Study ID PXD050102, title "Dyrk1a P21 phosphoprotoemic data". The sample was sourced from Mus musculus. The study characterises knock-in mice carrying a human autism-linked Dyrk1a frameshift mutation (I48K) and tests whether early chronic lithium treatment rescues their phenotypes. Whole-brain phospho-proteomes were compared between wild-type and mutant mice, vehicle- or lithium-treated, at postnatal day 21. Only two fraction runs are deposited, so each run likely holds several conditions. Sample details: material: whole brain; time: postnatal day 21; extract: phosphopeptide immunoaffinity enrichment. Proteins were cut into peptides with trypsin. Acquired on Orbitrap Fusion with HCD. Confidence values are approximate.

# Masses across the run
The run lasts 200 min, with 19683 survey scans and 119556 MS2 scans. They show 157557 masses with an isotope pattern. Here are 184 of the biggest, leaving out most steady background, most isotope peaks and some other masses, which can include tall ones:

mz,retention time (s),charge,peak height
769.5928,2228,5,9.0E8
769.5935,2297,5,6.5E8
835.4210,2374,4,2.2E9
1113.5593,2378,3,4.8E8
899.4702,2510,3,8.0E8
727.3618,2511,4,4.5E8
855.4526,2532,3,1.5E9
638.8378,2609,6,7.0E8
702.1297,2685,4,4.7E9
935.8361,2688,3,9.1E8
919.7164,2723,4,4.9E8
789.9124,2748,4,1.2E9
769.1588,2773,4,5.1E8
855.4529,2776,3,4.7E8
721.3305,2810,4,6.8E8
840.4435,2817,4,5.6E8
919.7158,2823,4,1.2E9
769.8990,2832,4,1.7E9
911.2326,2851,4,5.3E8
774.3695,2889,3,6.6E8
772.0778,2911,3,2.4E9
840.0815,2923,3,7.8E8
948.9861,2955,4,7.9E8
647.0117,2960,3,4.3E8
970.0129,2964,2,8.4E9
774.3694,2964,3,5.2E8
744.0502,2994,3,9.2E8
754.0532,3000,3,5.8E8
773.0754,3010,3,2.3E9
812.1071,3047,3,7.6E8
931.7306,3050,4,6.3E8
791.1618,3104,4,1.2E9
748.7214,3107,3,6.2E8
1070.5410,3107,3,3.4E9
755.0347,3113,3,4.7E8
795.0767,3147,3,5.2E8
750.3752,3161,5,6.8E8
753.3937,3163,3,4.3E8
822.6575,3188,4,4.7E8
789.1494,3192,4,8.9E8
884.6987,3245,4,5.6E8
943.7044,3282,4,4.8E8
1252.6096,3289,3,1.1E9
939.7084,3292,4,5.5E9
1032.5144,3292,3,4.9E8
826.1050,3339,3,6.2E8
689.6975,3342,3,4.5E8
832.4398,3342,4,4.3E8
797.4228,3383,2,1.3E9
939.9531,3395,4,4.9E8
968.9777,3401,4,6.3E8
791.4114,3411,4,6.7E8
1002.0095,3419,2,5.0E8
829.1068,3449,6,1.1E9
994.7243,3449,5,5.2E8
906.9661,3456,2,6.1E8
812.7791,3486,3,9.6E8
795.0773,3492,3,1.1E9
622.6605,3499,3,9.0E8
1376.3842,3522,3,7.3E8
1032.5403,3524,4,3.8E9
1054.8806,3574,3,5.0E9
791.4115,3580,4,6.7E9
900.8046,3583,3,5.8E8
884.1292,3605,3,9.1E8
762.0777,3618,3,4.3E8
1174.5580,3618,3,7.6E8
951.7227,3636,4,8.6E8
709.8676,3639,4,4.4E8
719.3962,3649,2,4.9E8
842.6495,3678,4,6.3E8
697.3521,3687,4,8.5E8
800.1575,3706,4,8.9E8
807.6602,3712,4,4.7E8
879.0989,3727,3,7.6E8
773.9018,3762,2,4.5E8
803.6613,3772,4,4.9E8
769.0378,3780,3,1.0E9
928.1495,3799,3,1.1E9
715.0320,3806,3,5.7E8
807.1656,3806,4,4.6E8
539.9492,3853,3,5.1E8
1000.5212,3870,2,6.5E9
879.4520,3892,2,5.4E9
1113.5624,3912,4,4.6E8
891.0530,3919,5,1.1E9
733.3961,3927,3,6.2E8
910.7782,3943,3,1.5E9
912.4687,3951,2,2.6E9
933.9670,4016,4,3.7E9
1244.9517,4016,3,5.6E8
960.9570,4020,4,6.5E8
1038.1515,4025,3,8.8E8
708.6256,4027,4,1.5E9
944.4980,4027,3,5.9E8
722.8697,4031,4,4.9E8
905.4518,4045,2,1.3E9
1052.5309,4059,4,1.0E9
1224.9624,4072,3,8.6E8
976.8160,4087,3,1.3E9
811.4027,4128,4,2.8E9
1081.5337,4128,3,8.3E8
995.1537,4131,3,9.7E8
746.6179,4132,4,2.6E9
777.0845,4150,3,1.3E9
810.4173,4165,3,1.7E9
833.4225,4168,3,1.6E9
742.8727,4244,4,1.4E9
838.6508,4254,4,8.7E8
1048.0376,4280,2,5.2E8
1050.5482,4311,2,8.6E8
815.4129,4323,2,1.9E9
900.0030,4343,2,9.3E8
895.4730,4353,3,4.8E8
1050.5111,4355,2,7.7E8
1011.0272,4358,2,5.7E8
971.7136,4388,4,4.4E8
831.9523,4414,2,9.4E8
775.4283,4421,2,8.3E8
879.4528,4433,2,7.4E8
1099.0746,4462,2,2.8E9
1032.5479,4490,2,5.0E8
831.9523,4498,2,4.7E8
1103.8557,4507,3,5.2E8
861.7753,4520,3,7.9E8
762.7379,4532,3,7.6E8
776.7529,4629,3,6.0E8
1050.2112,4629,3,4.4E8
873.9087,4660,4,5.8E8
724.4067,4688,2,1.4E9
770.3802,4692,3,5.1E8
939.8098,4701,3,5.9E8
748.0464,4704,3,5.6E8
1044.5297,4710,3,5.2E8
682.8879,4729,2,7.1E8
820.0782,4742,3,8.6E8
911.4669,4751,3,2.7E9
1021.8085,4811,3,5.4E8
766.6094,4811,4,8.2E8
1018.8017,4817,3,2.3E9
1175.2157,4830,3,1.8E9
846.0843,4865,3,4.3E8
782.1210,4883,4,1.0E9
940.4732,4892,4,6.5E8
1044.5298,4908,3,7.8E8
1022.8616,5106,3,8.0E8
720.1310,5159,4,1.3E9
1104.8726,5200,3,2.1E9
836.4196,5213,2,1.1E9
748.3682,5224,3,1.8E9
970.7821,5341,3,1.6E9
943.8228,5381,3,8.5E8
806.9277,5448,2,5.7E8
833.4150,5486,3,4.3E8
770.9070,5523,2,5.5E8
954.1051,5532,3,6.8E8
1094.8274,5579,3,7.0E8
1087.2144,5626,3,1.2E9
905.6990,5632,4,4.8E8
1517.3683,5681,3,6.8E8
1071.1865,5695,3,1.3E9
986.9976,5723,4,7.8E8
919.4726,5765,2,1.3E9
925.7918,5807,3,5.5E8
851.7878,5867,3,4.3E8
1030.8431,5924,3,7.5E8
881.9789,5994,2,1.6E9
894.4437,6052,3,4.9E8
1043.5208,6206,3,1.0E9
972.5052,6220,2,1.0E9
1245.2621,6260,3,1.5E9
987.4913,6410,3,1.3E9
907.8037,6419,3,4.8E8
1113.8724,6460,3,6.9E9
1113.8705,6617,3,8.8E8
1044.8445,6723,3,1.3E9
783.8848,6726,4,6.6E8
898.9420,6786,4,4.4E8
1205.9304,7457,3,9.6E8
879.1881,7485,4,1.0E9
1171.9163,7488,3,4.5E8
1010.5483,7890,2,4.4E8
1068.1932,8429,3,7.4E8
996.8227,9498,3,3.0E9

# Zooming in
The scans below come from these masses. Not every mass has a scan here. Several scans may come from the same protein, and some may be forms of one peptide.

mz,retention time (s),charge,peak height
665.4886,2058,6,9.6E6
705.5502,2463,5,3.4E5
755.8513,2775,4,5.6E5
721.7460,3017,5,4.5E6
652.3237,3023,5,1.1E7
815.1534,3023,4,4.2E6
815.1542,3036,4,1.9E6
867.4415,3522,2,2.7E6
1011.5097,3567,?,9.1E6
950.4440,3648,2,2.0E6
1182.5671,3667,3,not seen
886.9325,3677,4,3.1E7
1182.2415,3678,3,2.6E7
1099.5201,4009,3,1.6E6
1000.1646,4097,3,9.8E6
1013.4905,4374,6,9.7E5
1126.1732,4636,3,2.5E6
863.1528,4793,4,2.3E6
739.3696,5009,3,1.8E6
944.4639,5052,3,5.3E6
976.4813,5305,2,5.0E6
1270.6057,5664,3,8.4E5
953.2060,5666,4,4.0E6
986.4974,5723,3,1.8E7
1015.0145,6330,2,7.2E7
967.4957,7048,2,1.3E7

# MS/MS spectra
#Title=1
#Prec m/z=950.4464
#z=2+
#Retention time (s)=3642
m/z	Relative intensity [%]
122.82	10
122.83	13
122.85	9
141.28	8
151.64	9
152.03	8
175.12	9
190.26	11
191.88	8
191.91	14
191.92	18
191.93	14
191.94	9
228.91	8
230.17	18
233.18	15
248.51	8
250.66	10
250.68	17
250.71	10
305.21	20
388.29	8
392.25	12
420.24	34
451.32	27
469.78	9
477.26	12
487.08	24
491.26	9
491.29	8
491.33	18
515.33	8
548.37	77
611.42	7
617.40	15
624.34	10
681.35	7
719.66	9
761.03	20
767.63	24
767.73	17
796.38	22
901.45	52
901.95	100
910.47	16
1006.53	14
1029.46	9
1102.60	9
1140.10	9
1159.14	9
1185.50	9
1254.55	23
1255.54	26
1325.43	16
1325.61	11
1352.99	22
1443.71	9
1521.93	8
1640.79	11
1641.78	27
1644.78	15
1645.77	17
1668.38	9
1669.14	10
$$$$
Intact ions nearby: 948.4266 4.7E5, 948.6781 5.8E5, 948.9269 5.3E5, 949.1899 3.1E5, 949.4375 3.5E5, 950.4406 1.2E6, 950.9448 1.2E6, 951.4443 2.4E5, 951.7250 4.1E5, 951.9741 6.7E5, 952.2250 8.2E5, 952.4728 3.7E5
Peak annotations: cleaved tag (305.21), a1 (392.25), b1 (420.24), y1 (451.32), b2 (477.26), y2 (548.37), y3-H3PO4 (617.40), b3 (624.34), b4 (681.35), b5 (796.38), precursor-H3PO4 2+ (901.45), precursor-H3PO4 2+ M+1 (901.95), y6-H3PO4 (1006.53), b9-H3PO4 (1254.55), b9-H3PO4 M+1 (1255.54)
Candidate peptides:
1. [+304.2071]-DGFGDTC[+57.0215]QS[+79.9663]PK[+304.2071] 98%
Source protein: RIKEN cDNA 2900026A02 gene (2900026A02Rik, A0A1B0GR85)

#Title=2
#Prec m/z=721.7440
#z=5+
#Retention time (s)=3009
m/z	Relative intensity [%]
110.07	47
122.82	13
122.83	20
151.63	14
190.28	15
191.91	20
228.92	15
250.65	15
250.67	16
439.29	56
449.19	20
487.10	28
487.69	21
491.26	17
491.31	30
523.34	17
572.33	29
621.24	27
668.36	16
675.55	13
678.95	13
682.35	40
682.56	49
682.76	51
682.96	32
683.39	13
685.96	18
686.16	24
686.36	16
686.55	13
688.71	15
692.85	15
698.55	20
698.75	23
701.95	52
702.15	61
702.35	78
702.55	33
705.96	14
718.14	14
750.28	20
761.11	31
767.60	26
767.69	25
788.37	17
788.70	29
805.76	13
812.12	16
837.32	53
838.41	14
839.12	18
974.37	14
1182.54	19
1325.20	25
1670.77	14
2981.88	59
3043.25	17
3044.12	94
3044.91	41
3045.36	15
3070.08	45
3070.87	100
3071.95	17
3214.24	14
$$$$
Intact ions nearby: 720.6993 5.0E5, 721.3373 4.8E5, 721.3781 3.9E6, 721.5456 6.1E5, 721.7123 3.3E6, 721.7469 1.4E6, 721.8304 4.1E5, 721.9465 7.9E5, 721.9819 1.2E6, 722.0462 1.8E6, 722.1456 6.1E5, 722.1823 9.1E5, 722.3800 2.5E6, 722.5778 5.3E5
Peak annotations: imm H (110.07), b3-H3PO4 2+ (439.29), y3 (449.19), y8 2+ (487.69), b5-H3PO4 2+ (523.34), b5 2+ (572.33), y5 (621.24), precursor-H3PO4 5+ (701.95), precursor-H3PO4 5+ M+1 (702.15), precursor-H3PO4 5+ M+2 (702.35), precursor-H3PO4 5+ M+3 (702.55), precursor-NH3 5+ (718.14), y6 (750.28), y7 (837.32), y8 (974.37)
Candidate peptides:
1. [+304.2071]-AK[+304.2071]S[+79.9663]PAPGLAS[+79.9663]GDRPPSVSSVHSEGDC[+57.0215]NR picked at isotope +1 30%
2. [+304.2071]-AK[+304.2071]S[+79.9663]PAPGLASGDRPPSVSS[+79.9663]VHSEGDC[+57.0215]NR picked at isotope +1 20%
3. [+304.2071]-AK[+304.2071]S[+79.9663]PAPGLASGDRPPSVS[+79.9663]SVHSEGDC[+57.0215]NR picked at isotope +1 20%
4. [+304.2071]-AK[+304.2071]S[+79.9663]PAPGLASGDRPPS[+79.9663]VSSVHSEGDC[+57.0215]NR picked at isotope +1 20%
The peaks do not settle the modification site.
Source protein: Nuclear receptor corepressor 2 (Ncor2, Q9WU42)

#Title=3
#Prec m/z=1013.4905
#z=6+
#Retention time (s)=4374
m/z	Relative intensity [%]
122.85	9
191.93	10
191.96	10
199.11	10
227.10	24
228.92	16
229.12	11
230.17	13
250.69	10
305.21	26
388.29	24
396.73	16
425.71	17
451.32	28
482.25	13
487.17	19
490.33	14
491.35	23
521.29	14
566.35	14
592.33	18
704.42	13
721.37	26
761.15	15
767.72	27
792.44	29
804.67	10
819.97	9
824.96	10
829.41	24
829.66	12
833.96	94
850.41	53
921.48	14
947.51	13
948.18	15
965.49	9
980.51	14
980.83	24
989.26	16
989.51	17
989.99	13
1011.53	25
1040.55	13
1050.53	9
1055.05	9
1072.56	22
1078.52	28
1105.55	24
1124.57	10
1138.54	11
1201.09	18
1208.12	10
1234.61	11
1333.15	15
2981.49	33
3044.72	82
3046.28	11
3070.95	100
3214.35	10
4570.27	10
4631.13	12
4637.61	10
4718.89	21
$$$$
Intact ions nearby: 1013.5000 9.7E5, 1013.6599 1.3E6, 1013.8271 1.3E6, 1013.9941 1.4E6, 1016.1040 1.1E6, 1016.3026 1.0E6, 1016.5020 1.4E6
Peak annotations: cleaved tag (305.21), y4 2+ (396.73), y1 (451.32), b2 (521.29), y2 (566.35), b3 (592.33), b4 (721.37), y4 (792.44), b10-H2O 2+ (824.96), b10 2+ (833.96), b5 (850.41), y5 (921.48), b13 2+ (1011.53), y6 (1050.53), b7 (1078.52), b15 2+ (1124.57), b9 (1234.61)
Candidate peptides:
1. [+304.2071]-SEAEEIDVGK[+304.2071]PEEPEASEEPPES[+79.9663]VK[+304.2071]S[+79.9663]DHK[+304.2071]EETEEEPEDK[+304.2071] picked at isotope +1 20%
2. [+304.2071]-SEAEEIDVGK[+304.2071]PEEPEAS[+79.9663]EEPPESVK[+304.2071]S[+79.9663]DHK[+304.2071]EETEEEPEDK[+304.2071] picked at isotope +1 20%
3. [+304.2071]-SEAEEIDVGK[+304.2071]PEEPEAS[+79.9663]EEPPES[+79.9663]VK[+304.2071]SDHK[+304.2071]EETEEEPEDK[+304.2071] picked at isotope +1 20%
4. [+304.2071]-SEAEEIDVGK[+304.2071]PEEPEASEEPPES[+79.9663]VK[+304.2071]SDHK[+304.2071]EET[+79.9663]EEEPEDK[+304.2071] picked at isotope +1 10%
The peaks do not settle the modification site.
Source protein: Nuclear receptor corepressor 2 (Ncor2, Q9WU42), if the peptide is right

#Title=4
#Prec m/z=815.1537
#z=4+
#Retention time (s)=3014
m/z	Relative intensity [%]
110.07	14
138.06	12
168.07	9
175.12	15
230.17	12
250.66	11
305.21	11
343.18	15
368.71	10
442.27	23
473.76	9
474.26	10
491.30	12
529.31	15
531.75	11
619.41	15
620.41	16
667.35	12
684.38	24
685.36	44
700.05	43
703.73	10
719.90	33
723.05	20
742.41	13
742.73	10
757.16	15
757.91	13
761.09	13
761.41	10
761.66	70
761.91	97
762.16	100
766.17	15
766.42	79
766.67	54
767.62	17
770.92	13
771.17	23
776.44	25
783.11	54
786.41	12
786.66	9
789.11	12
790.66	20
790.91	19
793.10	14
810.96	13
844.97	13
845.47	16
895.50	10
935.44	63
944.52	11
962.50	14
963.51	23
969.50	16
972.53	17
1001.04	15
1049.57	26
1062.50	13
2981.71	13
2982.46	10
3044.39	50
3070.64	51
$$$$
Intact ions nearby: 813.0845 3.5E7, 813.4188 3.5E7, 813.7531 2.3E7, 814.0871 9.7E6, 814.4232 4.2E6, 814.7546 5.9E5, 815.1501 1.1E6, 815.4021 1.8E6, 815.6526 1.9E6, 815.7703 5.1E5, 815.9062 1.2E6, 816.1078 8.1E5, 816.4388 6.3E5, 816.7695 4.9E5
Peak annotations: imm H (110.07), y1 (175.12), cleaved tag (305.21), b4-H3PO4 2+ (343.18), b1 (442.27), b2 (529.31), b7-H3PO4 2+ (531.75), y10 2+ (684.38), b4-H3PO4 (685.36), y18 3+ (700.05), y11 2+ (719.90), y12 2+ (776.44), precursor-H3PO4 4+ (790.66), precursor-H3PO4 4+ M+1 (790.91), y13 2+ (844.97), y13 2+ M+1 (845.47), y14 2+ (895.50), y9 (935.44), y16 2+ (972.53), y17 2+ (1001.04), y18 2+ (1049.57), b7-H3PO4 (1062.50)
Candidate peptides:
1. [+304.2071]-HSSS[+79.9663]PLS[+79.9663]PGGPTHLAK[+304.2071]PTATSSSER 80%
2. [+304.2071]-HSS[+79.9663]SPLS[+79.9663]PGGPTHLAK[+304.2071]PTATSSSER 15%
The peaks do not settle the modification site.
Source protein: Nuclear receptor corepressor 2 (Ncor2, Q9WU42)

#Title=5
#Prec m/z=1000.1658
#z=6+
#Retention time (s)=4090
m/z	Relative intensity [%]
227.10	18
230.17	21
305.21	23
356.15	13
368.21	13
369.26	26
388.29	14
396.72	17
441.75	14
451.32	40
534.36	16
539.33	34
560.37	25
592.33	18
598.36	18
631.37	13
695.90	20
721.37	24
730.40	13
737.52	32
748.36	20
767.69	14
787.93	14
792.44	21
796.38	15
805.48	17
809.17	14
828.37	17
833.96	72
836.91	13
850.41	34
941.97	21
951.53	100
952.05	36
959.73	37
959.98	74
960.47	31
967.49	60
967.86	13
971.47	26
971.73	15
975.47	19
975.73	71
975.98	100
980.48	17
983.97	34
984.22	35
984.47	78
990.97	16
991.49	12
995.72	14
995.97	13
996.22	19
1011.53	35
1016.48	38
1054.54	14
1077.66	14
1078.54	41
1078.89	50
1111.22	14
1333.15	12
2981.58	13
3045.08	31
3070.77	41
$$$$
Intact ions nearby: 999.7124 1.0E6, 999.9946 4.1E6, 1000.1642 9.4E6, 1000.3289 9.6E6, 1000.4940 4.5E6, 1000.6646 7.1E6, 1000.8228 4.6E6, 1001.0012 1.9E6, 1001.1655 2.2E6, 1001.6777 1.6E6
Peak annotations: cleaved tag (305.21), y4 2+ (396.72), y1 (451.32), b3 (592.33), b4 (721.37), y4 (792.44), b10 2+ (833.96), b5 (850.41), b13 2+ (1011.53), y12 2+ (1054.54)
Candidate peptides:
1. [+304.2071]-SEAEEIDVGK[+304.2071]PEEPEAS[+79.9663]EEPPESVK[+304.2071]SDHK[+304.2071]EETEEEPEDK[+304.2071] picked at isotope +1 25%
2. [+304.2071]-SEAEEIDVGK[+304.2071]PEEPEASEEPPES[+79.9663]VK[+304.2071]SDHK[+304.2071]EETEEEPEDK[+304.2071] picked at isotope +1 20%
3. [+304.2071]-SEAEEIDVGK[+304.2071]PEEPEASEEPPESVK[+304.2071]S[+79.9663]DHK[+304.2071]EETEEEPEDK[+304.2071] picked at isotope +1 10%
The peaks do not settle the modification site.
Source protein: Nuclear receptor corepressor 2 (Ncor2, Q9WU42), if the peptide is right

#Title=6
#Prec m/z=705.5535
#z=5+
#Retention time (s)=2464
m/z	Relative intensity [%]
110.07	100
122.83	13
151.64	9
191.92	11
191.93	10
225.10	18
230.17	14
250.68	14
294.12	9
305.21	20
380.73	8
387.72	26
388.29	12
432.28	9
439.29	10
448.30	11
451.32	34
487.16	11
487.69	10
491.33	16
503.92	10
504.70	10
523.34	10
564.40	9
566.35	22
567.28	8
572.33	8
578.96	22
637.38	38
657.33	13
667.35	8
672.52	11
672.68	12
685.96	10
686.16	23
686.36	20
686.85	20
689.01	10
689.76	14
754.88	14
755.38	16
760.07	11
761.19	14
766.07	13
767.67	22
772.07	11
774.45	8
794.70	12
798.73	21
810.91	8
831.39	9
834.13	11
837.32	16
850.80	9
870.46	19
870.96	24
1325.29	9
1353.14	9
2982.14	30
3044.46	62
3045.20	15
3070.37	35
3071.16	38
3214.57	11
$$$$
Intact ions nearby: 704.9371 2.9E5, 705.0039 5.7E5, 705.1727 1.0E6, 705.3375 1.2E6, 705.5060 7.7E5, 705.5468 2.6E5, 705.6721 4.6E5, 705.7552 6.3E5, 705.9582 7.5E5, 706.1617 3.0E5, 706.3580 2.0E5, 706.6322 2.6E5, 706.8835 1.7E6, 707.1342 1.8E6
Peak annotations: imm H (110.07), y3 2+ (225.10), cleaved tag (305.21), b3-H3PO4 2+ (439.29), y8 2+ (487.69), b5-H3PO4 2+ (523.34), b5 2+ (572.33), precursor-H3PO4 5+ (685.96), precursor-H3PO4 5+ M+1 (686.16), precursor-H3PO4 5+ M+2 (686.36), y7 (837.32), b20 3+ (850.80), b12 2+ (870.96)
Candidate peptides:
1. [+304.2071]-AK[+304.2071]S[+79.9663]PAPGLASGDRPPSVSSVHSEGDC[+57.0215]NR 60%
2. [+304.2071]-AFPGPRAREY[+79.9663]NPYPYSDTINTYDK[+304.2071] 15%
The fragments do not clearly separate these candidates.
Source protein: Nuclear receptor corepressor 2 (Ncor2, Q9WU42), if the peptide is right

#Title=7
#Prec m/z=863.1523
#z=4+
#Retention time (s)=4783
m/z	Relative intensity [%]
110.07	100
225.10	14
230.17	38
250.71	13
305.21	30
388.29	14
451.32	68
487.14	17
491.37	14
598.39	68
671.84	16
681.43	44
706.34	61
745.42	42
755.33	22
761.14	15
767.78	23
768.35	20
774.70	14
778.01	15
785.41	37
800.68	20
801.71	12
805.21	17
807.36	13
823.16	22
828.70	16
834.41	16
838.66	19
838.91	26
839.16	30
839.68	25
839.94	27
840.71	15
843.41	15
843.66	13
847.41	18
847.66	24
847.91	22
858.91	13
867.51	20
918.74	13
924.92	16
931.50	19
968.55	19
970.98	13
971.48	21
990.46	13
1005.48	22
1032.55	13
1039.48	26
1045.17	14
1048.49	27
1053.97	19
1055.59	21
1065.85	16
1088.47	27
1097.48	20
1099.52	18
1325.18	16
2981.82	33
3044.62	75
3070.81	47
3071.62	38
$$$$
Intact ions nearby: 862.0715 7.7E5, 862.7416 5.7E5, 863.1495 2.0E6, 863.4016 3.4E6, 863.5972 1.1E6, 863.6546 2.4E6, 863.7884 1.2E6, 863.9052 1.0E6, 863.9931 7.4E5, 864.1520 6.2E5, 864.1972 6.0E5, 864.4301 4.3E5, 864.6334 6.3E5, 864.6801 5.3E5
Peak annotations: imm H (110.07), cleaved tag (305.21), y1 (451.32), y2 (598.39), b9 2+ (671.84), y3-CH4SO (681.43), b10-H3PO4 2+ (706.34), y3 (745.42), b10 2+ (755.33), precursor-H3PO4 4+ (838.66), precursor-H3PO4 4+ M+1 (838.91), precursor-H3PO4 4+ M+2 (839.16), precursor-NH3 4+ (858.91), y4-CH4SO (867.51), b13 2+ (924.92), y4 (931.50), y5-CH4SO (968.55), y13 2+ (970.98), y13 2+ M+1 (971.48), y14-H3PO4 2+ (1005.48), y5 (1032.55), b16-H3PO4 2+ (1048.49), b15 2+ (1053.97), y6-CH4SO (1055.59), b16-H2O 2+ (1088.47), b16 2+ (1097.48), b7 (1099.52)
Candidate peptides:
1. [+304.2071]-SQFSESESRS[+79.9663]PLEEESHSTWM[+15.9949]FK[+304.2071] 95%
Source protein: RIKEN cDNA 2900026A02 gene (2900026A02Rik, A0A1B0GR85)

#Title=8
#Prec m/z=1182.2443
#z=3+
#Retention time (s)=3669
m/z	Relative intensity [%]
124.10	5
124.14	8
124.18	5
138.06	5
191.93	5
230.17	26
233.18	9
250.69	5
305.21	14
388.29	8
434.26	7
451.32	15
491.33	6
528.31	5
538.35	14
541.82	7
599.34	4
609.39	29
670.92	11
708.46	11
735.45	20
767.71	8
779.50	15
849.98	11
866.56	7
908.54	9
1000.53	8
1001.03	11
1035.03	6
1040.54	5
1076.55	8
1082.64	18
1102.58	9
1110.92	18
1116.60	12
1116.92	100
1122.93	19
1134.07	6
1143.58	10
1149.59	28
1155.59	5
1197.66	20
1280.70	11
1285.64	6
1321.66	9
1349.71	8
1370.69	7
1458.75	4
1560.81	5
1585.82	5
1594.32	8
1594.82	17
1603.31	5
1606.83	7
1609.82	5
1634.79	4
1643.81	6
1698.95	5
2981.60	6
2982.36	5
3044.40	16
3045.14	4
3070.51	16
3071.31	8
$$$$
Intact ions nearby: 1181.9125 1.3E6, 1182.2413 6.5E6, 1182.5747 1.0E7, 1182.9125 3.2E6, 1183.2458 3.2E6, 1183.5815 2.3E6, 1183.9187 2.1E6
Peak annotations: cleaved tag (305.21), b1 (434.26), y1 (451.32), y2 (538.35), b4 2+ (541.82), b5 2+ (599.34), y3 (609.39), y7 2+ (670.92), y4 (708.46), y8 2+ (735.45), y5 (779.50), y10 2+ (849.98), b2 (866.56), y6 (908.54), y13 2+ (1000.53), y13 2+ M+1 (1001.03), y14-H3PO4 2+ (1035.03), b4 (1082.64), precursor-H3PO4 3+ (1149.59), b5 (1197.66), b6-H3PO4 (1280.70), y10 (1698.95)
Candidate peptides:
1. [+304.2071]-EK[+304.2071]TDDT[+79.9663]S[+79.9663]GEDNDEK[+304.2071]EAVASK[+304.2071] 99%
Source protein: Nuclear receptor corepressor 2 (Ncor2, Q9WU42)

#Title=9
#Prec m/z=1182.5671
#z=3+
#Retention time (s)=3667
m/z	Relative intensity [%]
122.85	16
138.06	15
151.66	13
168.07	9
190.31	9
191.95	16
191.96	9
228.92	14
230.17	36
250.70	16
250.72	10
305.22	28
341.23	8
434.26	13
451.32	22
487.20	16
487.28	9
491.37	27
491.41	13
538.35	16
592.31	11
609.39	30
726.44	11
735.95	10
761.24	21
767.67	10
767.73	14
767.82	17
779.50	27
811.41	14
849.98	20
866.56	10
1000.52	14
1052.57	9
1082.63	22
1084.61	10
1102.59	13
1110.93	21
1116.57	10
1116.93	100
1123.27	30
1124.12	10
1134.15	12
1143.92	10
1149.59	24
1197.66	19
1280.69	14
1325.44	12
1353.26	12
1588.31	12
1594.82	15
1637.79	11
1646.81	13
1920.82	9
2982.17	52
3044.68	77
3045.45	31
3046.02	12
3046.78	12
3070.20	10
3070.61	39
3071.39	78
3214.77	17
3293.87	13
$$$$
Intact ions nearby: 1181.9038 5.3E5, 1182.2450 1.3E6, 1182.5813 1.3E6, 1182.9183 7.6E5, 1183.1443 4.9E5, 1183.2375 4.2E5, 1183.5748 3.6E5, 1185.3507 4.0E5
Peak annotations: cleaved tag (305.22), b1 (434.26), y1 (451.32), y2 (538.35), y3 (609.39), y8-H2O 2+ (726.44), y5 (779.50), y10 2+ (849.98), b2 (866.56), y13 2+ (1000.52), b4 (1082.63), precursor-H3PO4 3+ (1149.59), b5 (1197.66), b6-H3PO4 (1280.69)
Candidate peptides:
1. [+304.2071]-EK[+304.2071]TDDT[+79.9663]S[+79.9663]GEDNDEK[+304.2071]EAVASK[+304.2071] picked at isotope +1 98%
Source protein: Nuclear receptor corepressor 2 (Ncor2, Q9WU42)

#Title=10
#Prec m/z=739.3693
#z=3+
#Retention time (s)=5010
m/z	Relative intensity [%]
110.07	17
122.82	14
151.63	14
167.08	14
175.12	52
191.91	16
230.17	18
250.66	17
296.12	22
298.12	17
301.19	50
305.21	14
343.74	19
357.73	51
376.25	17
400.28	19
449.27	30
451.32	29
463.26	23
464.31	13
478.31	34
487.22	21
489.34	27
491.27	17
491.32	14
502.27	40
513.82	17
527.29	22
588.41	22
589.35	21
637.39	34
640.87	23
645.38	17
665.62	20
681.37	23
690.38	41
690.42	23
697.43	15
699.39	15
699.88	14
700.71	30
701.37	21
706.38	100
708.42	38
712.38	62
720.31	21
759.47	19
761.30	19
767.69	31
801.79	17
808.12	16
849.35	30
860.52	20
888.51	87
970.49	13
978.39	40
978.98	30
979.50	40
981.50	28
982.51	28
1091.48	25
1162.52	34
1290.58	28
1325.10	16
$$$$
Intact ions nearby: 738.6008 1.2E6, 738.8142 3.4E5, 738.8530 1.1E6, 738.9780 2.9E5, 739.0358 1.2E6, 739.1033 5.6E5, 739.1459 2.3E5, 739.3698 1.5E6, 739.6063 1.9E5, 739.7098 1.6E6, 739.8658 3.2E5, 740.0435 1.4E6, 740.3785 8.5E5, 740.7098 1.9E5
Peak annotations: y1 (175.12), b3-H3PO4 2+ (301.19), cleaved tag (305.21), b4-H3PO4 2+ (357.73), b5 2+ (463.26), b6-H3PO4 2+ (478.31), b7-H3PO4 2+ (513.82), b6 2+ (527.29), precursor-H3PO4 3+ (706.38), y5 (720.31), y6 (849.35), y7 (978.39), y8 (1091.48), y9 (1162.52), y10 (1290.58)
Candidate peptides:
1. [+304.2071]-RAS[+79.9663]LLQAIEEC[+57.0215]QQER picked at isotope +1 99%
Source protein: Tripartite motif-containing protein 46 (Trim46, Q7TNM2)

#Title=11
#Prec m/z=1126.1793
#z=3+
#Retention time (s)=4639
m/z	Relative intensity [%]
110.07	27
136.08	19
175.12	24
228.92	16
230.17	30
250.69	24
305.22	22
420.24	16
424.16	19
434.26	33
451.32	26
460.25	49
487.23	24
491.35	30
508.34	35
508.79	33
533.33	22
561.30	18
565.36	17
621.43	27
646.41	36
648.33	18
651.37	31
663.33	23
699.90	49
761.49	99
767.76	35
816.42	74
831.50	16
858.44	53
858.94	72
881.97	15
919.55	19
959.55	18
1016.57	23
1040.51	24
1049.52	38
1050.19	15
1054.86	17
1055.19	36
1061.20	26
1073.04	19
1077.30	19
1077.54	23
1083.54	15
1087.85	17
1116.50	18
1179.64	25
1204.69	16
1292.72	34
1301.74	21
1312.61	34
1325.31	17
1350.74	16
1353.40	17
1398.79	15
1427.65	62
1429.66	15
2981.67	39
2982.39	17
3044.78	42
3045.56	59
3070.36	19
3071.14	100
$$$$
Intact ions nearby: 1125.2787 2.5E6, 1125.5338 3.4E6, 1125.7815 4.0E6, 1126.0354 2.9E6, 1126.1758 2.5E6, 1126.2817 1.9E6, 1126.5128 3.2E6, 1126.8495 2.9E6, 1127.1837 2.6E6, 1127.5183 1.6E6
Peak annotations: imm H (110.07), imm Y (136.08), y1 (175.12), cleaved tag (305.22), b1 (434.26), y4 (460.25), b2 (533.33), y5 (561.30), b3 (646.41), y6 (648.33), y8 (816.42), b5 (831.50), b14 2+ (858.44), b14 2+ M+1 (858.94), b6 (959.55), b7 (1016.57), b18-H3PO4 2+ (1049.52), y11-H3PO4 (1083.54), b8 (1179.64), b9 (1292.72)
Candidate peptides:
1. [+304.2071]-EVLGQQGYIGHGGDPSS[+79.9663]EPTS[+79.9663]PASTPSTR 60%
2. [+304.2071]-EVLGQQGYIGHGGDPS[+79.9663]SEPTS[+79.9663]PASTPSTR 30%
3. [+304.2071]-EVLGQQGYIGHGGDPSS[+79.9663]EPT[+79.9663]SPASTPSTR 5%
The peaks do not settle the modification site.
Source protein: Tripartite motif-containing protein 46 (Trim46, Q7TNM2)

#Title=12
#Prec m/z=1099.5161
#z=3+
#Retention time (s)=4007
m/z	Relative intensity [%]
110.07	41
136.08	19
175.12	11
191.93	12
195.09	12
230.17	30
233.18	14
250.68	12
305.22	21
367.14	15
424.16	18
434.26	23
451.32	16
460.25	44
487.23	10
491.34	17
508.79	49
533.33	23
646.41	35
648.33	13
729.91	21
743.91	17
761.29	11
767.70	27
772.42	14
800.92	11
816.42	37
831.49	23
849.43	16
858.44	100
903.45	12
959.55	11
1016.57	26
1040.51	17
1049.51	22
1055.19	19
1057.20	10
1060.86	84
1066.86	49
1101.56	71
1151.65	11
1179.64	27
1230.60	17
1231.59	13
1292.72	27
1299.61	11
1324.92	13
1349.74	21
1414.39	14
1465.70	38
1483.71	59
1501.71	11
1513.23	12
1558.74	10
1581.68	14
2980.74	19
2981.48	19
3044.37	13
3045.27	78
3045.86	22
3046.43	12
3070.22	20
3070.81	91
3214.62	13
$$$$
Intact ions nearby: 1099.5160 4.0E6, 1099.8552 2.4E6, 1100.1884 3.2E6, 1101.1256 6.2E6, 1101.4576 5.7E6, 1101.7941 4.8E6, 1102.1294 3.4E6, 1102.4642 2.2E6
Peak annotations: imm H (110.07), imm Y (136.08), y1 (175.12), int GH (195.09), cleaved tag (305.22), int HGGD (367.14), b1 (434.26), y4 (460.25), b2 (533.33), b3 (646.41), y6 (648.33), b11 2+ (743.91), b12 2+ (772.42), b13 2+ (800.92), y8 (816.42), b5 (831.49), b14-H2O 2+ (849.43), b14 2+ (858.44), y9 (903.45), b6 (959.55), b7 (1016.57), b18-H3PO4 2+ (1049.51), precursor-H3PO4 3+ (1066.86), y11 (1101.56), b8 (1179.64), y12 (1230.60), b9 (1292.72), y13-H3PO4 (1299.61), b10 (1349.74), y15-H3PO4 (1483.71), y15 (1581.68)
Candidate peptides:
1. [+304.2071]-EVLGQQGYIGHGGDPSS[+79.9663]EPTSPASTPSTR 90%
2. [+304.2071]-EVLGQQGYIGHGGDPS[+79.9663]SEPTSPASTPSTR 5%
The peaks do not settle the modification site.
Source protein: Tripartite motif-containing protein 46 (Trim46, Q7TNM2)

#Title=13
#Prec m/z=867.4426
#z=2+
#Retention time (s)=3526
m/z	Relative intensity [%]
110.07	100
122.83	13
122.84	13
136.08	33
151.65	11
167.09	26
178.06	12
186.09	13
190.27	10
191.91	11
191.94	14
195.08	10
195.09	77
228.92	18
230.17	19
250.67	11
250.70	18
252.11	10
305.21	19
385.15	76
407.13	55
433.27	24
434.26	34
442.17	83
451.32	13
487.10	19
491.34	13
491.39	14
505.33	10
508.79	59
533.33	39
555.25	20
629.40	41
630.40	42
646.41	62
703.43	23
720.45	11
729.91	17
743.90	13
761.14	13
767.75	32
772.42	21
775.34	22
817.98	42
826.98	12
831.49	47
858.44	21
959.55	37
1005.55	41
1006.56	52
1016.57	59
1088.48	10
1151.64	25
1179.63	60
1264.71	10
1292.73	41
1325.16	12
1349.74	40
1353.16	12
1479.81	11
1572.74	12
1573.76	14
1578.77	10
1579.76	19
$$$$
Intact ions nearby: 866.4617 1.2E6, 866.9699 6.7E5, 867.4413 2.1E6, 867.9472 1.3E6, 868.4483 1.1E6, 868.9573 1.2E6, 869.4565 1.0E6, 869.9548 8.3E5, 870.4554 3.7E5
Against scan 12, this peptide measures about 1562.66 Da lighter. Recurring here: that scan's b5, b6, b7, b8, b9, b10, b11 2+ and b12 2+.
Peak annotations: imm H (110.07), imm Y (136.08), int GH-CO (167.09), int GQ (186.09), int GH (195.09), int GHG (252.11), cleaved tag (305.21), y4 (385.15), b1 (434.26), y5 (442.17), a2 (505.33), b2 (533.33), y6 (555.25), b3 (646.41), b4 (703.43), b11 2+ (743.90), b12 2+ (772.42), y8 (775.34), b5 (831.49), precursor-H2O 2+ (858.44), b6 (959.55), b7 (1016.57), y11 (1088.48), a8 (1151.64), b8 (1179.63), b9 (1292.73), b10 (1349.74)
Candidate peptides:
1. [+304.2071]-EVLGQQGYIGHGGD 99%
Source protein: Tripartite motif-containing protein 46 (Trim46, Q7TNM2)

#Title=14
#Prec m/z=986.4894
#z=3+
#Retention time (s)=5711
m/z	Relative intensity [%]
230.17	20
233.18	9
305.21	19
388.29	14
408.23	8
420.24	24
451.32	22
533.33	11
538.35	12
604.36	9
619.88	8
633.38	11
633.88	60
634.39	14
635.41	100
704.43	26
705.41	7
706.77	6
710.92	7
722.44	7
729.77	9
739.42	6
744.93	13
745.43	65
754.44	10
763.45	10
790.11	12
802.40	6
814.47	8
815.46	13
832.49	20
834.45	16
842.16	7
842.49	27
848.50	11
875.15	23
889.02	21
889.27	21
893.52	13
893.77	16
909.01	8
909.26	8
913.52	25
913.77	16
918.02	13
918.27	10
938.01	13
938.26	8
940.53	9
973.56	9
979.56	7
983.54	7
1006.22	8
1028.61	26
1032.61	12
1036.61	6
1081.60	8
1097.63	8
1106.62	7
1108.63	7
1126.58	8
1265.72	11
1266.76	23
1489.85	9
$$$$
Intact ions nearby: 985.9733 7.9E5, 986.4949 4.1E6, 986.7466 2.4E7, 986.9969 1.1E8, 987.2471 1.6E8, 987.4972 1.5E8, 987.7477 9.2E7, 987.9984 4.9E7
Peak annotations: cleaved tag (305.21), y4-NH3 2+ (408.23), y1 (451.32), y2 (538.35), y4-H2O (814.47), y4-NH3 (815.46), y4 (832.49), y6-NH3 (983.54), b4 (1028.61), y7 (1097.63)
Candidate peptides:
1. [+304.2071]-M[+15.9949]GSK[+304.2071]S[+79.9663]PGNTS[+79.9663]QPPAFFSK[+304.2071] picked at isotope +1 30%
2. [+304.2071]-M[+15.9949]GSK[+304.2071]S[+79.9663]PGNT[+79.9663]SQPPAFFSK[+304.2071] picked at isotope +1 15%
3. [+304.2071]-M[+15.9949]GSK[+304.2071]SPGNT[+79.9663]S[+79.9663]QPPAFFSK[+304.2071] picked at isotope +1 15%
4. [+304.2071]-M[+15.9949]GS[+79.9663]K[+304.2071]S[+79.9663]PGNTSQPPAFFSK[+304.2071] picked at isotope +1 10%
The peaks do not settle the modification site.
Source protein: Nuclear receptor corepressor 2 (Ncor2, Q9WU42), if the peptide is right

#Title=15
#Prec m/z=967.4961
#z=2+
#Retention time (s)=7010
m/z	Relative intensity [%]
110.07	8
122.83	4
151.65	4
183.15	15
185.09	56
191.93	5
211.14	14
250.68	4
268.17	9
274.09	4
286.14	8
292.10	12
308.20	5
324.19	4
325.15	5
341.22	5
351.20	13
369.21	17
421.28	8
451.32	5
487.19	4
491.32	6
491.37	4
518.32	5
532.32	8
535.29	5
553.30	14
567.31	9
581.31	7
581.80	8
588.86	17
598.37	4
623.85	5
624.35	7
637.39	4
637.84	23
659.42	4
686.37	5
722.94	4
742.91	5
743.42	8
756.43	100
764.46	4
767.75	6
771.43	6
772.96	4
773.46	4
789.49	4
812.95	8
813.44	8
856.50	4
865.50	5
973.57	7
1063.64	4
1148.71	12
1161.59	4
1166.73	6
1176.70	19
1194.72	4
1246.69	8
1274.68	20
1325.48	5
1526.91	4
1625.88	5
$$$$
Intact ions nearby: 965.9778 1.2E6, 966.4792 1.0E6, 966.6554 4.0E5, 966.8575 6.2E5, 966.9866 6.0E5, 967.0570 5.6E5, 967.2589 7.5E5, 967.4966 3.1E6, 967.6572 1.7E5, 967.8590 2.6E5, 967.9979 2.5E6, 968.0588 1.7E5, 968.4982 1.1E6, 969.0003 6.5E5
Peak annotations: none made
Candidate peptides: unidentified

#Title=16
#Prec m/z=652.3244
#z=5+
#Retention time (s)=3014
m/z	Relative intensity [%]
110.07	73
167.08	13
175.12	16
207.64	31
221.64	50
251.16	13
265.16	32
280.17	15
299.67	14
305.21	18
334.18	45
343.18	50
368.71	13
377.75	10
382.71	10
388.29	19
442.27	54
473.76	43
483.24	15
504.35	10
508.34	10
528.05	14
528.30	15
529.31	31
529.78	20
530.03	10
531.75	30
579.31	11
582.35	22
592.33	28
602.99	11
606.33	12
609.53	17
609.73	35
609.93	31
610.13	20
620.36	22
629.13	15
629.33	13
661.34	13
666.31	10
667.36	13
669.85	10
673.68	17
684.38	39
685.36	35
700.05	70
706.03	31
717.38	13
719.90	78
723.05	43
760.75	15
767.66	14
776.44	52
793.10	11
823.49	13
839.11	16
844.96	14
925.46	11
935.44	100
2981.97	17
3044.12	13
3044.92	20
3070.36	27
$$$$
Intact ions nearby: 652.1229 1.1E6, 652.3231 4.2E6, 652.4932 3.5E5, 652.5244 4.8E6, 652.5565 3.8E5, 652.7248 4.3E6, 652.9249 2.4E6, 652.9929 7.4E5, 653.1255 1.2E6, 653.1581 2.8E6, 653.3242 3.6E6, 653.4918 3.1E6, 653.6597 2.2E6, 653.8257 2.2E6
Peak annotations: imm H (110.07), y1 (175.12), b1 2+ (221.64), b2 2+ (265.16), b3-H3PO4 2+ (299.67), cleaved tag (305.21), b4-H3PO4 2+ (343.18), b1 (442.27), int AK[+304.2071] (504.35), b2 (529.31), b7-H3PO4 2+ (531.75), y6 (666.31), y10 2+ (684.38), b4-H3PO4 (685.36), y18 3+ (700.05), y11 2+ (719.90), y12 2+ (776.44), y13 2+ (844.96), y9 (935.44)
Candidate peptides:
1. [+304.2071]-HSS[+79.9663]SPLS[+79.9663]PGGPTHLAK[+304.2071]PTATSSSER 65%
2. [+304.2071]-HSSS[+79.9663]PLS[+79.9663]PGGPTHLAK[+304.2071]PTATSSSER 30%
The peaks do not settle the modification site.
Source protein: Nuclear receptor corepressor 2 (Ncor2, Q9WU42)

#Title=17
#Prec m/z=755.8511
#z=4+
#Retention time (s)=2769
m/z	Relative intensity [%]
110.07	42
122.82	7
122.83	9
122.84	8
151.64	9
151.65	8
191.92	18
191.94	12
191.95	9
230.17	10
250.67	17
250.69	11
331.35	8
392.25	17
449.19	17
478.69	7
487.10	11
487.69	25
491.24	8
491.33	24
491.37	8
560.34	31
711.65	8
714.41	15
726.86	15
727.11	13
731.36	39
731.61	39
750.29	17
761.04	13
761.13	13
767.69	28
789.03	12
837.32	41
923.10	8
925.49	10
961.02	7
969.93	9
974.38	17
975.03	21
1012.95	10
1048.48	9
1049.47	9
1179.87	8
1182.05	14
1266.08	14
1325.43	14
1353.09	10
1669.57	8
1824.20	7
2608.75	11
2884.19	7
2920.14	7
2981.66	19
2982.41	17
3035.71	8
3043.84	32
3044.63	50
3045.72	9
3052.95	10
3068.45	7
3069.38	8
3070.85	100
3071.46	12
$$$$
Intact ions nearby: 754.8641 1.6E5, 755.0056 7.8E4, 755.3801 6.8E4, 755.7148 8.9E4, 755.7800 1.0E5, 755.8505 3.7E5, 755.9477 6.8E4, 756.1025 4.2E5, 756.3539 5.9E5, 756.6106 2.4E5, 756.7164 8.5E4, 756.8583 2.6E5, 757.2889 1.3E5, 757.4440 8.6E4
Peak annotations: imm H (110.07), b1 (392.25), y3 (449.19), y8-H2O 2+ (478.69), y8 2+ (487.69), b3 (560.34), b5 (714.41), precursor-H3PO4 4+ (731.36), precursor-H3PO4 4+ M+1 (731.61), y6 (750.29), y7 (837.32), b17-H3PO4 2+ (925.49), y18-NH3 2+ (969.93), y8 (974.38), b18-H3PO4 2+ (975.03), y19-H3PO4 2+ (1012.95), y23-H3PO4 2+ (1182.05), y25-H3PO4 2+ (1266.08)
Candidate peptides:
1. [+304.2071]-SPAPGLAS[+79.9663]GDRPPSVSSVHSEGDC[+57.0215]NR 35%
2. [+304.2071]-SPAPGLASGDRPPSVSS[+79.9663]VHSEGDC[+57.0215]NR 25%
3. [+304.2071]-SPAPGLASGDRPPSVS[+79.9663]SVHSEGDC[+57.0215]NR 15%
4. [+304.2071]-SPAPGLASGDRPPS[+79.9663]VSSVHSEGDC[+57.0215]NR 15%
The peaks do not settle the modification site.
Source protein: Nuclear receptor corepressor 2 (Ncor2, Q9WU42)

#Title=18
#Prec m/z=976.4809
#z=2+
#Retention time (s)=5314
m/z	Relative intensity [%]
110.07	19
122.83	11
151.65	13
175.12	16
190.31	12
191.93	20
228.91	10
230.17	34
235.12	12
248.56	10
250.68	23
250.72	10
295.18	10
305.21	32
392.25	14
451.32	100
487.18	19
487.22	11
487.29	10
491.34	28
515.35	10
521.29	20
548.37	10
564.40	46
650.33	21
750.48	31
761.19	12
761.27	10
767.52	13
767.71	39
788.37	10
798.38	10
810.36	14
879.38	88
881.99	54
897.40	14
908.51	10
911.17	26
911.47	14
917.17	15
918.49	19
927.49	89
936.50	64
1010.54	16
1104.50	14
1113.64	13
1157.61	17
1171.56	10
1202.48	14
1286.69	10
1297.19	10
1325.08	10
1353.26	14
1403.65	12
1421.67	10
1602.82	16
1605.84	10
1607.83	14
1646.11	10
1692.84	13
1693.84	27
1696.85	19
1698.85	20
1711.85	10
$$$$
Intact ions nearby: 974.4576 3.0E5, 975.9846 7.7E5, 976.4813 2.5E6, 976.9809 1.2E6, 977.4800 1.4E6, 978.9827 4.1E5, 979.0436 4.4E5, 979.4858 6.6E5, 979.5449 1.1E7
Peak annotations: cleaved tag (305.21), b1 (392.25), y1 (451.32), b2 (521.29), y2 (564.40), b3 (650.33), y3 (750.48), b4 (810.36), b5-H3PO4 (879.38), precursor-H3PO4 2+ (927.49), b7-H3PO4 (1104.50), b7 (1202.48), b9-H3PO4 (1403.65)
Candidate peptides:
1. [+304.2071]-SEEC[+57.0215]S[+79.9663]PQWLK[+304.2071] 99%
Source protein: RIKEN cDNA 2900026A02 gene (2900026A02Rik, A0A1B0GR85)

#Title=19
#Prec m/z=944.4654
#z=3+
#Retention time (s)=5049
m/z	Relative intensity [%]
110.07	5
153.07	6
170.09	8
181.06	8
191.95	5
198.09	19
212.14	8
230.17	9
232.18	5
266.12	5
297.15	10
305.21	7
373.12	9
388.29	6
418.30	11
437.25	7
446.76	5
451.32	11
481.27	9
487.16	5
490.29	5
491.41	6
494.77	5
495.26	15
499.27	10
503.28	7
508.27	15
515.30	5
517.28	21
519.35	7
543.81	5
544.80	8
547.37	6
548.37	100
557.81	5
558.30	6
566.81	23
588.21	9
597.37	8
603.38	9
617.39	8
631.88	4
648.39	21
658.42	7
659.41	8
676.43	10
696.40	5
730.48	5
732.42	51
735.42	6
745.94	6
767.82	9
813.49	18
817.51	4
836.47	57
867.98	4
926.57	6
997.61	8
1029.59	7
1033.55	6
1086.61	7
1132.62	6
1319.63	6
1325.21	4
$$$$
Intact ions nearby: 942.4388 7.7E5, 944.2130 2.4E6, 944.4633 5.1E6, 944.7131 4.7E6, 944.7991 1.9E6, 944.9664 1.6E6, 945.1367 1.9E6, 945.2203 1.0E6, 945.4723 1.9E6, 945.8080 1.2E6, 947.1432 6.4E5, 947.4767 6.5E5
Peak annotations: cleaved tag (305.21), int PC[+57.0215]D (373.12), y1 (451.32), b2 (490.29), y7-H3PO4 2+ (515.30), y8-H3PO4 2+ (543.81), y2 (548.37), int PC[+57.0215]DSQ (588.21), b3 (603.38), y3-H3PO4 (617.39), y4-H3PO4 (730.48), b4 (732.42), y5-H3PO4 (817.51), y7-H3PO4 (1029.59), y8-H3PO4 (1086.61), b9 (1319.63)
Candidate peptides:
1. [+304.2071]-ANIEPC[+57.0215]DSQVQTGPDSLS[+79.9663]PK[+304.2071] 98%
Source protein: RIKEN cDNA 2900026A02 gene (2900026A02Rik, A0A1B0GR85)

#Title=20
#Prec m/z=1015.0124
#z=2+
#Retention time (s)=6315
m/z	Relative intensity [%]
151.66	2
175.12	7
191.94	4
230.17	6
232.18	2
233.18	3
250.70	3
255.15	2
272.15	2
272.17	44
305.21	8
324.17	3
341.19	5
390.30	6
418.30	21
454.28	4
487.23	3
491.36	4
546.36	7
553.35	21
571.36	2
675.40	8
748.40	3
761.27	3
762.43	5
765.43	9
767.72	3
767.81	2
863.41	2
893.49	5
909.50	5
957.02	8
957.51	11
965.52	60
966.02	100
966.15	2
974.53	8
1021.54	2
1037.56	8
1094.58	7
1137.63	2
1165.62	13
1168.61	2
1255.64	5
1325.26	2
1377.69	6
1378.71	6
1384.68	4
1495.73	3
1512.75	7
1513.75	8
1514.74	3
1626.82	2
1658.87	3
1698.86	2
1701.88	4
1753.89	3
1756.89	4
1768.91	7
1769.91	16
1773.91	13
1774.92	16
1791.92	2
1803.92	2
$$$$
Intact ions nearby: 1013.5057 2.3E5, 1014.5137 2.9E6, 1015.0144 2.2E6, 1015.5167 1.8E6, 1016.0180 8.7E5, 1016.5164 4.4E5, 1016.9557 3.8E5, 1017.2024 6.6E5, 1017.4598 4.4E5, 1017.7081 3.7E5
Peak annotations: y1 (175.12), y2-NH3 (255.15), y2 (272.17), cleaved tag (305.21), y3-H3PO4 (341.19), a1 (390.30), b1 (418.30), y4-H3PO4 (454.28), y9-H2O 2+ (487.23), b2 (546.36), y5-H3PO4 (553.35), b3 (675.40), b4 (762.43), y7-H3PO4 (765.43), y7 (863.41), y9-H3PO4 (893.49), b5 (909.50), precursor-H3PO4 2+ (965.52), precursor-H3PO4 2+ M+1 (966.02), y10-H3PO4 (1021.54), b6 (1037.56), b7 (1094.58), a8 (1137.63), b8 (1165.62), y11-H3PO4 (1168.61), y12-H3PO4 (1255.64), b10 (1377.69), y13-H3PO4 (1384.68), y14-H3PO4 (1512.75), y14-H3PO4 M+1 (1513.75), b13-H3PO4 (1658.87)
Candidate peptides:
1. [+304.2071]-LQESFQGAPDVIS[+79.9663]PR picked at isotope +1 99%
Source protein: Tripartite motif-containing protein 46 (Trim46, Q7TNM2)

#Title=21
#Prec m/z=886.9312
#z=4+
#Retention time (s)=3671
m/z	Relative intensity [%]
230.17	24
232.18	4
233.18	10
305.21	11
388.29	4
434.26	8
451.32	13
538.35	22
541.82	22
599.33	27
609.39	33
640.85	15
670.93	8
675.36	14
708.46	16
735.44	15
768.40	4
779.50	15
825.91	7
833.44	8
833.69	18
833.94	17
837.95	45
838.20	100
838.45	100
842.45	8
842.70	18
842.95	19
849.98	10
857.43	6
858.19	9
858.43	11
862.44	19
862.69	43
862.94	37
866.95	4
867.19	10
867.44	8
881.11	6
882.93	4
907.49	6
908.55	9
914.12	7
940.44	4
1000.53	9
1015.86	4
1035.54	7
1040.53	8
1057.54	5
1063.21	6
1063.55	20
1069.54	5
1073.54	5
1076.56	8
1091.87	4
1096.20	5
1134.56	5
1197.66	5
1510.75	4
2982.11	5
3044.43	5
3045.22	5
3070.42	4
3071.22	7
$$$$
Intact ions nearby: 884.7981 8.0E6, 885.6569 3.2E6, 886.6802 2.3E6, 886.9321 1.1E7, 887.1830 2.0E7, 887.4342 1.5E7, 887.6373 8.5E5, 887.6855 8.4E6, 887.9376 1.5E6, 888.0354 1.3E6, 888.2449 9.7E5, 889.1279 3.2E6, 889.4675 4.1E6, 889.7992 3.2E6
The same neutral mass as scan 8, at another charge and at about the same time. Recurring here: scan 8's y3, y4, y5, y6, y7 2+, y8 2+, y10 2+ and y13 2+.
Peak annotations: cleaved tag (305.21), b1 (434.26), y1 (451.32), y2 (538.35), b4 2+ (541.82), b5 2+ (599.33), y3 (609.39), b6-H3PO4 2+ (640.85), y7 2+ (670.93), y4 (708.46), y8 2+ (735.44), y5 (779.50), y10 2+ (849.98), precursor-H3PO4 4+ (862.44), precursor-H3PO4 4+ M+1 (862.69), precursor-H3PO4 4+ M+2 (862.94), y11 2+ (907.49), y6 (908.55), y13 2+ (1000.53), b5 (1197.66)
Candidate peptides:
1. [+304.2071]-EK[+304.2071]TDDT[+79.9663]S[+79.9663]GEDNDEK[+304.2071]EAVASK[+304.2071] 99%
Source protein: Nuclear receptor corepressor 2 (Ncor2, Q9WU42)

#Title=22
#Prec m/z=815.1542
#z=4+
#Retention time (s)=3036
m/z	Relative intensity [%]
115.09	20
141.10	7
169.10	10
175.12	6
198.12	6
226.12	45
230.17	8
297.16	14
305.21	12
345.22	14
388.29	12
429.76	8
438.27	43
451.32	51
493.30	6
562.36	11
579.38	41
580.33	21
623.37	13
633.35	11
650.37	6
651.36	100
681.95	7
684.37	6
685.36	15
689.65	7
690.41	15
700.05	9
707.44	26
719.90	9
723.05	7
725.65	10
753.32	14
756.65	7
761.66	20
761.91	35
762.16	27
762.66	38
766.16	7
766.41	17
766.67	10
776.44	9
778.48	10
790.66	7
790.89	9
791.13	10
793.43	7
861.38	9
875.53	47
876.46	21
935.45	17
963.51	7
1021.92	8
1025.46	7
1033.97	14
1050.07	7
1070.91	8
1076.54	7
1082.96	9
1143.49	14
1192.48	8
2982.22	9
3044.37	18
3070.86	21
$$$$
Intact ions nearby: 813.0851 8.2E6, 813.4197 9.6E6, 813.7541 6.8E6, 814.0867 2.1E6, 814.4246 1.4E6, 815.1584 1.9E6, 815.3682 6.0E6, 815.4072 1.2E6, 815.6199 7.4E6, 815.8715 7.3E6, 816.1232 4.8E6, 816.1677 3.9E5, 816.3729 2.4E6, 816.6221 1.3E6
Peak annotations: y1 (175.12), cleaved tag (305.21), y10 2+ (684.37), b4-H3PO4 (685.36), y18 3+ (700.05), y11 2+ (719.90), y12 2+ (776.44), precursor-H3PO4 4+ (790.66), y9 (935.45), y16-H2O 2+ (963.51)
Candidate peptides:
1. [+304.2071]-HSSS[+79.9663]PLS[+79.9663]PGGPTHLAK[+304.2071]PTATSSSER 30%
2. [+304.2071]-HS[+79.9663]SSPLS[+79.9663]PGGPTHLAK[+304.2071]PTATSSSER 20%
3. [+304.2071]-HSS[+79.9663]SPLS[+79.9663]PGGPTHLAK[+304.2071]PTATSSSER 10%
4. [+304.2071]-HSSS[+79.9663]PLSPGGPT[+79.9663]HLAK[+304.2071]PTATSSSER 10%
The peaks do not settle the modification site.
Source protein: Nuclear receptor corepressor 2 (Ncor2, Q9WU42), if the peptide is right

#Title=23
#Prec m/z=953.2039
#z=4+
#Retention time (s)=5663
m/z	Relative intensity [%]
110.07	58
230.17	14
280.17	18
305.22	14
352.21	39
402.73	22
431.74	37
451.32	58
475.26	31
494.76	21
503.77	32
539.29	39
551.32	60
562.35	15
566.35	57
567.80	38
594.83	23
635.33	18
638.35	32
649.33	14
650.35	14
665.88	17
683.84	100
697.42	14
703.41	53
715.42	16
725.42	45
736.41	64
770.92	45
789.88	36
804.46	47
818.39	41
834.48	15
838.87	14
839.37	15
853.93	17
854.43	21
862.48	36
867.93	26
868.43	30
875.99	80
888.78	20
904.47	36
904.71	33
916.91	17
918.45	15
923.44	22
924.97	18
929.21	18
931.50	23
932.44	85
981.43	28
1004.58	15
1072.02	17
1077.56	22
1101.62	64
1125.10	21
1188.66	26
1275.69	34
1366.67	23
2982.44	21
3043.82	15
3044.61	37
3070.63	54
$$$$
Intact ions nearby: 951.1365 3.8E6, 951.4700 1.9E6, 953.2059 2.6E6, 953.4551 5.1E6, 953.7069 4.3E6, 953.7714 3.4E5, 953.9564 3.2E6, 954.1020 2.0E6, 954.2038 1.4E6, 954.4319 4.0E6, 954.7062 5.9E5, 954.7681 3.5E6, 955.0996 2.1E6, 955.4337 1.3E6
Peak annotations: imm H (110.07), cleaved tag (305.22), y3 2+ (352.21), y4 2+ (402.73), b5 2+ (431.74), y1 (451.32), b6 2+ (475.26), b7-H2O 2+ (494.76), b7 2+ (503.77), b8 2+ (539.29), y7 2+ (551.32), b3 (562.35), y2 (566.35), b9 2+ (567.80), y8 2+ (594.83), y9 2+ (638.35), b10 2+ (649.33), b11-H3PO4 2+ (683.84), a4 (697.42), y3 (703.41), b4 (725.42), y11 2+ (736.41), y12-H3PO4 2+ (770.92), b13-H3PO4 2+ (789.88), y4 (804.46), b14-H3PO4 2+ (818.39), a5 (834.48), b13 2+ (838.87), b13 2+ M+1 (839.37), b5 (862.48), b15-H3PO4 2+ (867.93), b15-H3PO4 2+ M+1 (868.43), y14-H3PO4 2+ (875.99), b15 2+ (916.91), y14 2+ (924.97), b6-H2O (931.50), b16-H3PO4 2+ (932.44), b16 2+ (981.43), y6 (1004.58), b8 (1077.56), y7 (1101.62), y8 (1188.66), y9 (1275.69), b11-H3PO4 (1366.67)
Candidate peptides:
1. [+304.2071]-SLGYHSGAGYS[+79.9663]PDGVEPIS[+79.9663]PVSSPSLTHDK[+304.2071] 99%
Source protein: Nuclear receptor corepressor 2 (Ncor2, Q9WU42)

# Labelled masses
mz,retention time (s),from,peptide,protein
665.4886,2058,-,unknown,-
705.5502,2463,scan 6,[+304.2071]-AK[+304.2071]S[+79.9663]PAPGLASGDRPPSVSSVHSEGDC[+57.0215]NR (uncertain),"Ncor2, if the peptide is right"
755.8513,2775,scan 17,[+304.2071]-SPAPGLAS[+79.9663]GDRPPSVSSVHSEGDC[+57.0215]NR (site uncertain),Ncor2
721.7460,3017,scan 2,[+304.2071]-AK[+304.2071]S[+79.9663]PAPGLAS[+79.9663]GDRPPSVSSVHSEGDC[+57.0215]NR picked at isotope +1 (site uncertain),Ncor2
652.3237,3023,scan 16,[+304.2071]-HSS[+79.9663]SPLS[+79.9663]PGGPTHLAK[+304.2071]PTATSSSER (site uncertain),Ncor2
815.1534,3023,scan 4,[+304.2071]-HSSS[+79.9663]PLS[+79.9663]PGGPTHLAK[+304.2071]PTATSSSER (site uncertain),Ncor2
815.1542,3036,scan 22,[+304.2071]-HSSS[+79.9663]PLS[+79.9663]PGGPTHLAK[+304.2071]PTATSSSER (only a guess),"Ncor2, if the peptide is right"
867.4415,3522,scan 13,[+304.2071]-EVLGQQGYIGHGGD,Trim46
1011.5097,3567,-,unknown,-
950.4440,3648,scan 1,[+304.2071]-DGFGDTC[+57.0215]QS[+79.9663]PK[+304.2071],RIKEN cDNA 2900026A02 gene (A0A1B0GR85)
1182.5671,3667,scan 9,[+304.2071]-EK[+304.2071]TDDT[+79.9663]S[+79.9663]GEDNDEK[+304.2071]EAVASK[+304.2071] picked at isotope +1,Ncor2
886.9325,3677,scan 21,[+304.2071]-EK[+304.2071]TDDT[+79.9663]S[+79.9663]GEDNDEK[+304.2071]EAVASK[+304.2071],Ncor2
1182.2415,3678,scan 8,[+304.2071]-EK[+304.2071]TDDT[+79.9663]S[+79.9663]GEDNDEK[+304.2071]EAVASK[+304.2071],Ncor2
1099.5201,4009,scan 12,[+304.2071]-EVLGQQGYIGHGGDPSS[+79.9663]EPTSPASTPSTR (site uncertain),Trim46
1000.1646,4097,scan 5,[+304.2071]-SEAEEIDVGK[+304.2071]PEEPEAS[+79.9663]EEPPESVK[+304.2071]SDHK[+304.2071]EETEEEPEDK[+304.2071] picked at isotope +1 (only a guess),"Ncor2, if the peptide is right"
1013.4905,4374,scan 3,[+304.2071]-SEAEEIDVGK[+304.2071]PEEPEASEEPPES[+79.9663]VK[+304.2071]S[+79.9663]DHK[+304.2071]EETEEEPEDK[+304.2071] picked at isotope +1 (only a guess),"Ncor2, if the peptide is right"
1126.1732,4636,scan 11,[+304.2071]-EVLGQQGYIGHGGDPSS[+79.9663]EPTS[+79.9663]PASTPSTR (site uncertain),Trim46
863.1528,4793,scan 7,[+304.2071]-SQFSESESRS[+79.9663]PLEEESHSTWM[+15.9949]FK[+304.2071],RIKEN cDNA 2900026A02 gene (A0A1B0GR85)
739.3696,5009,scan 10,[+304.2071]-RAS[+79.9663]LLQAIEEC[+57.0215]QQER picked at isotope +1,Trim46
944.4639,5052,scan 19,[+304.2071]-ANIEPC[+57.0215]DSQVQTGPDSLS[+79.9663]PK[+304.2071],RIKEN cDNA 2900026A02 gene (A0A1B0GR85)
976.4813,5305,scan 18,[+304.2071]-SEEC[+57.0215]S[+79.9663]PQWLK[+304.2071],RIKEN cDNA 2900026A02 gene (A0A1B0GR85)
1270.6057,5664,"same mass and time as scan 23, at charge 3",[+304.2071]-SLGYHSGAGYS[+79.9663]PDGVEPIS[+79.9663]PVSSPSLTHDK[+304.2071],Ncor2
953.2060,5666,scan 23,[+304.2071]-SLGYHSGAGYS[+79.9663]PDGVEPIS[+79.9663]PVSSPSLTHDK[+304.2071],Ncor2
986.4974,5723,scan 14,[+304.2071]-M[+15.9949]GSK[+304.2071]S[+79.9663]PGNTS[+79.9663]QPPAFFSK[+304.2071] picked at isotope +1 (only a guess),"Ncor2, if the peptide is right"
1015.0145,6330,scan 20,[+304.2071]-LQESFQGAPDVIS[+79.9663]PR picked at isotope +1,Trim46
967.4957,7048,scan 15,unknown,-

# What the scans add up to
- Scans 1, 7, 18 and 19: 4 peptides of RIKEN cDNA 2900026A02 gene (2900026A02Rik, A0A1B0GR85). These scans cover residues 815-825, 863-882, 1629-1651 and 1743-1752 of its 1767 residues.
- Scans 2, 4, 8, 9, 16, 17, 21 and 23: 5 peptides of Nuclear receptor corepressor 2 (Ncor2, Q9WU42). These scans cover residues 544-563, 1743-1767, 1994-2023 and 2369-2396 of its 2472 residues. Scans 3, 5, 6, 14 and 22 may belong here too.
- Scans 10, 11, 12, 13 and 20: 4 peptides of Tripartite motif-containing protein 46 (Trim46, Q7TNM2). These scans cover residues 59-87, 328-342 and 615-629 of its 759 residues.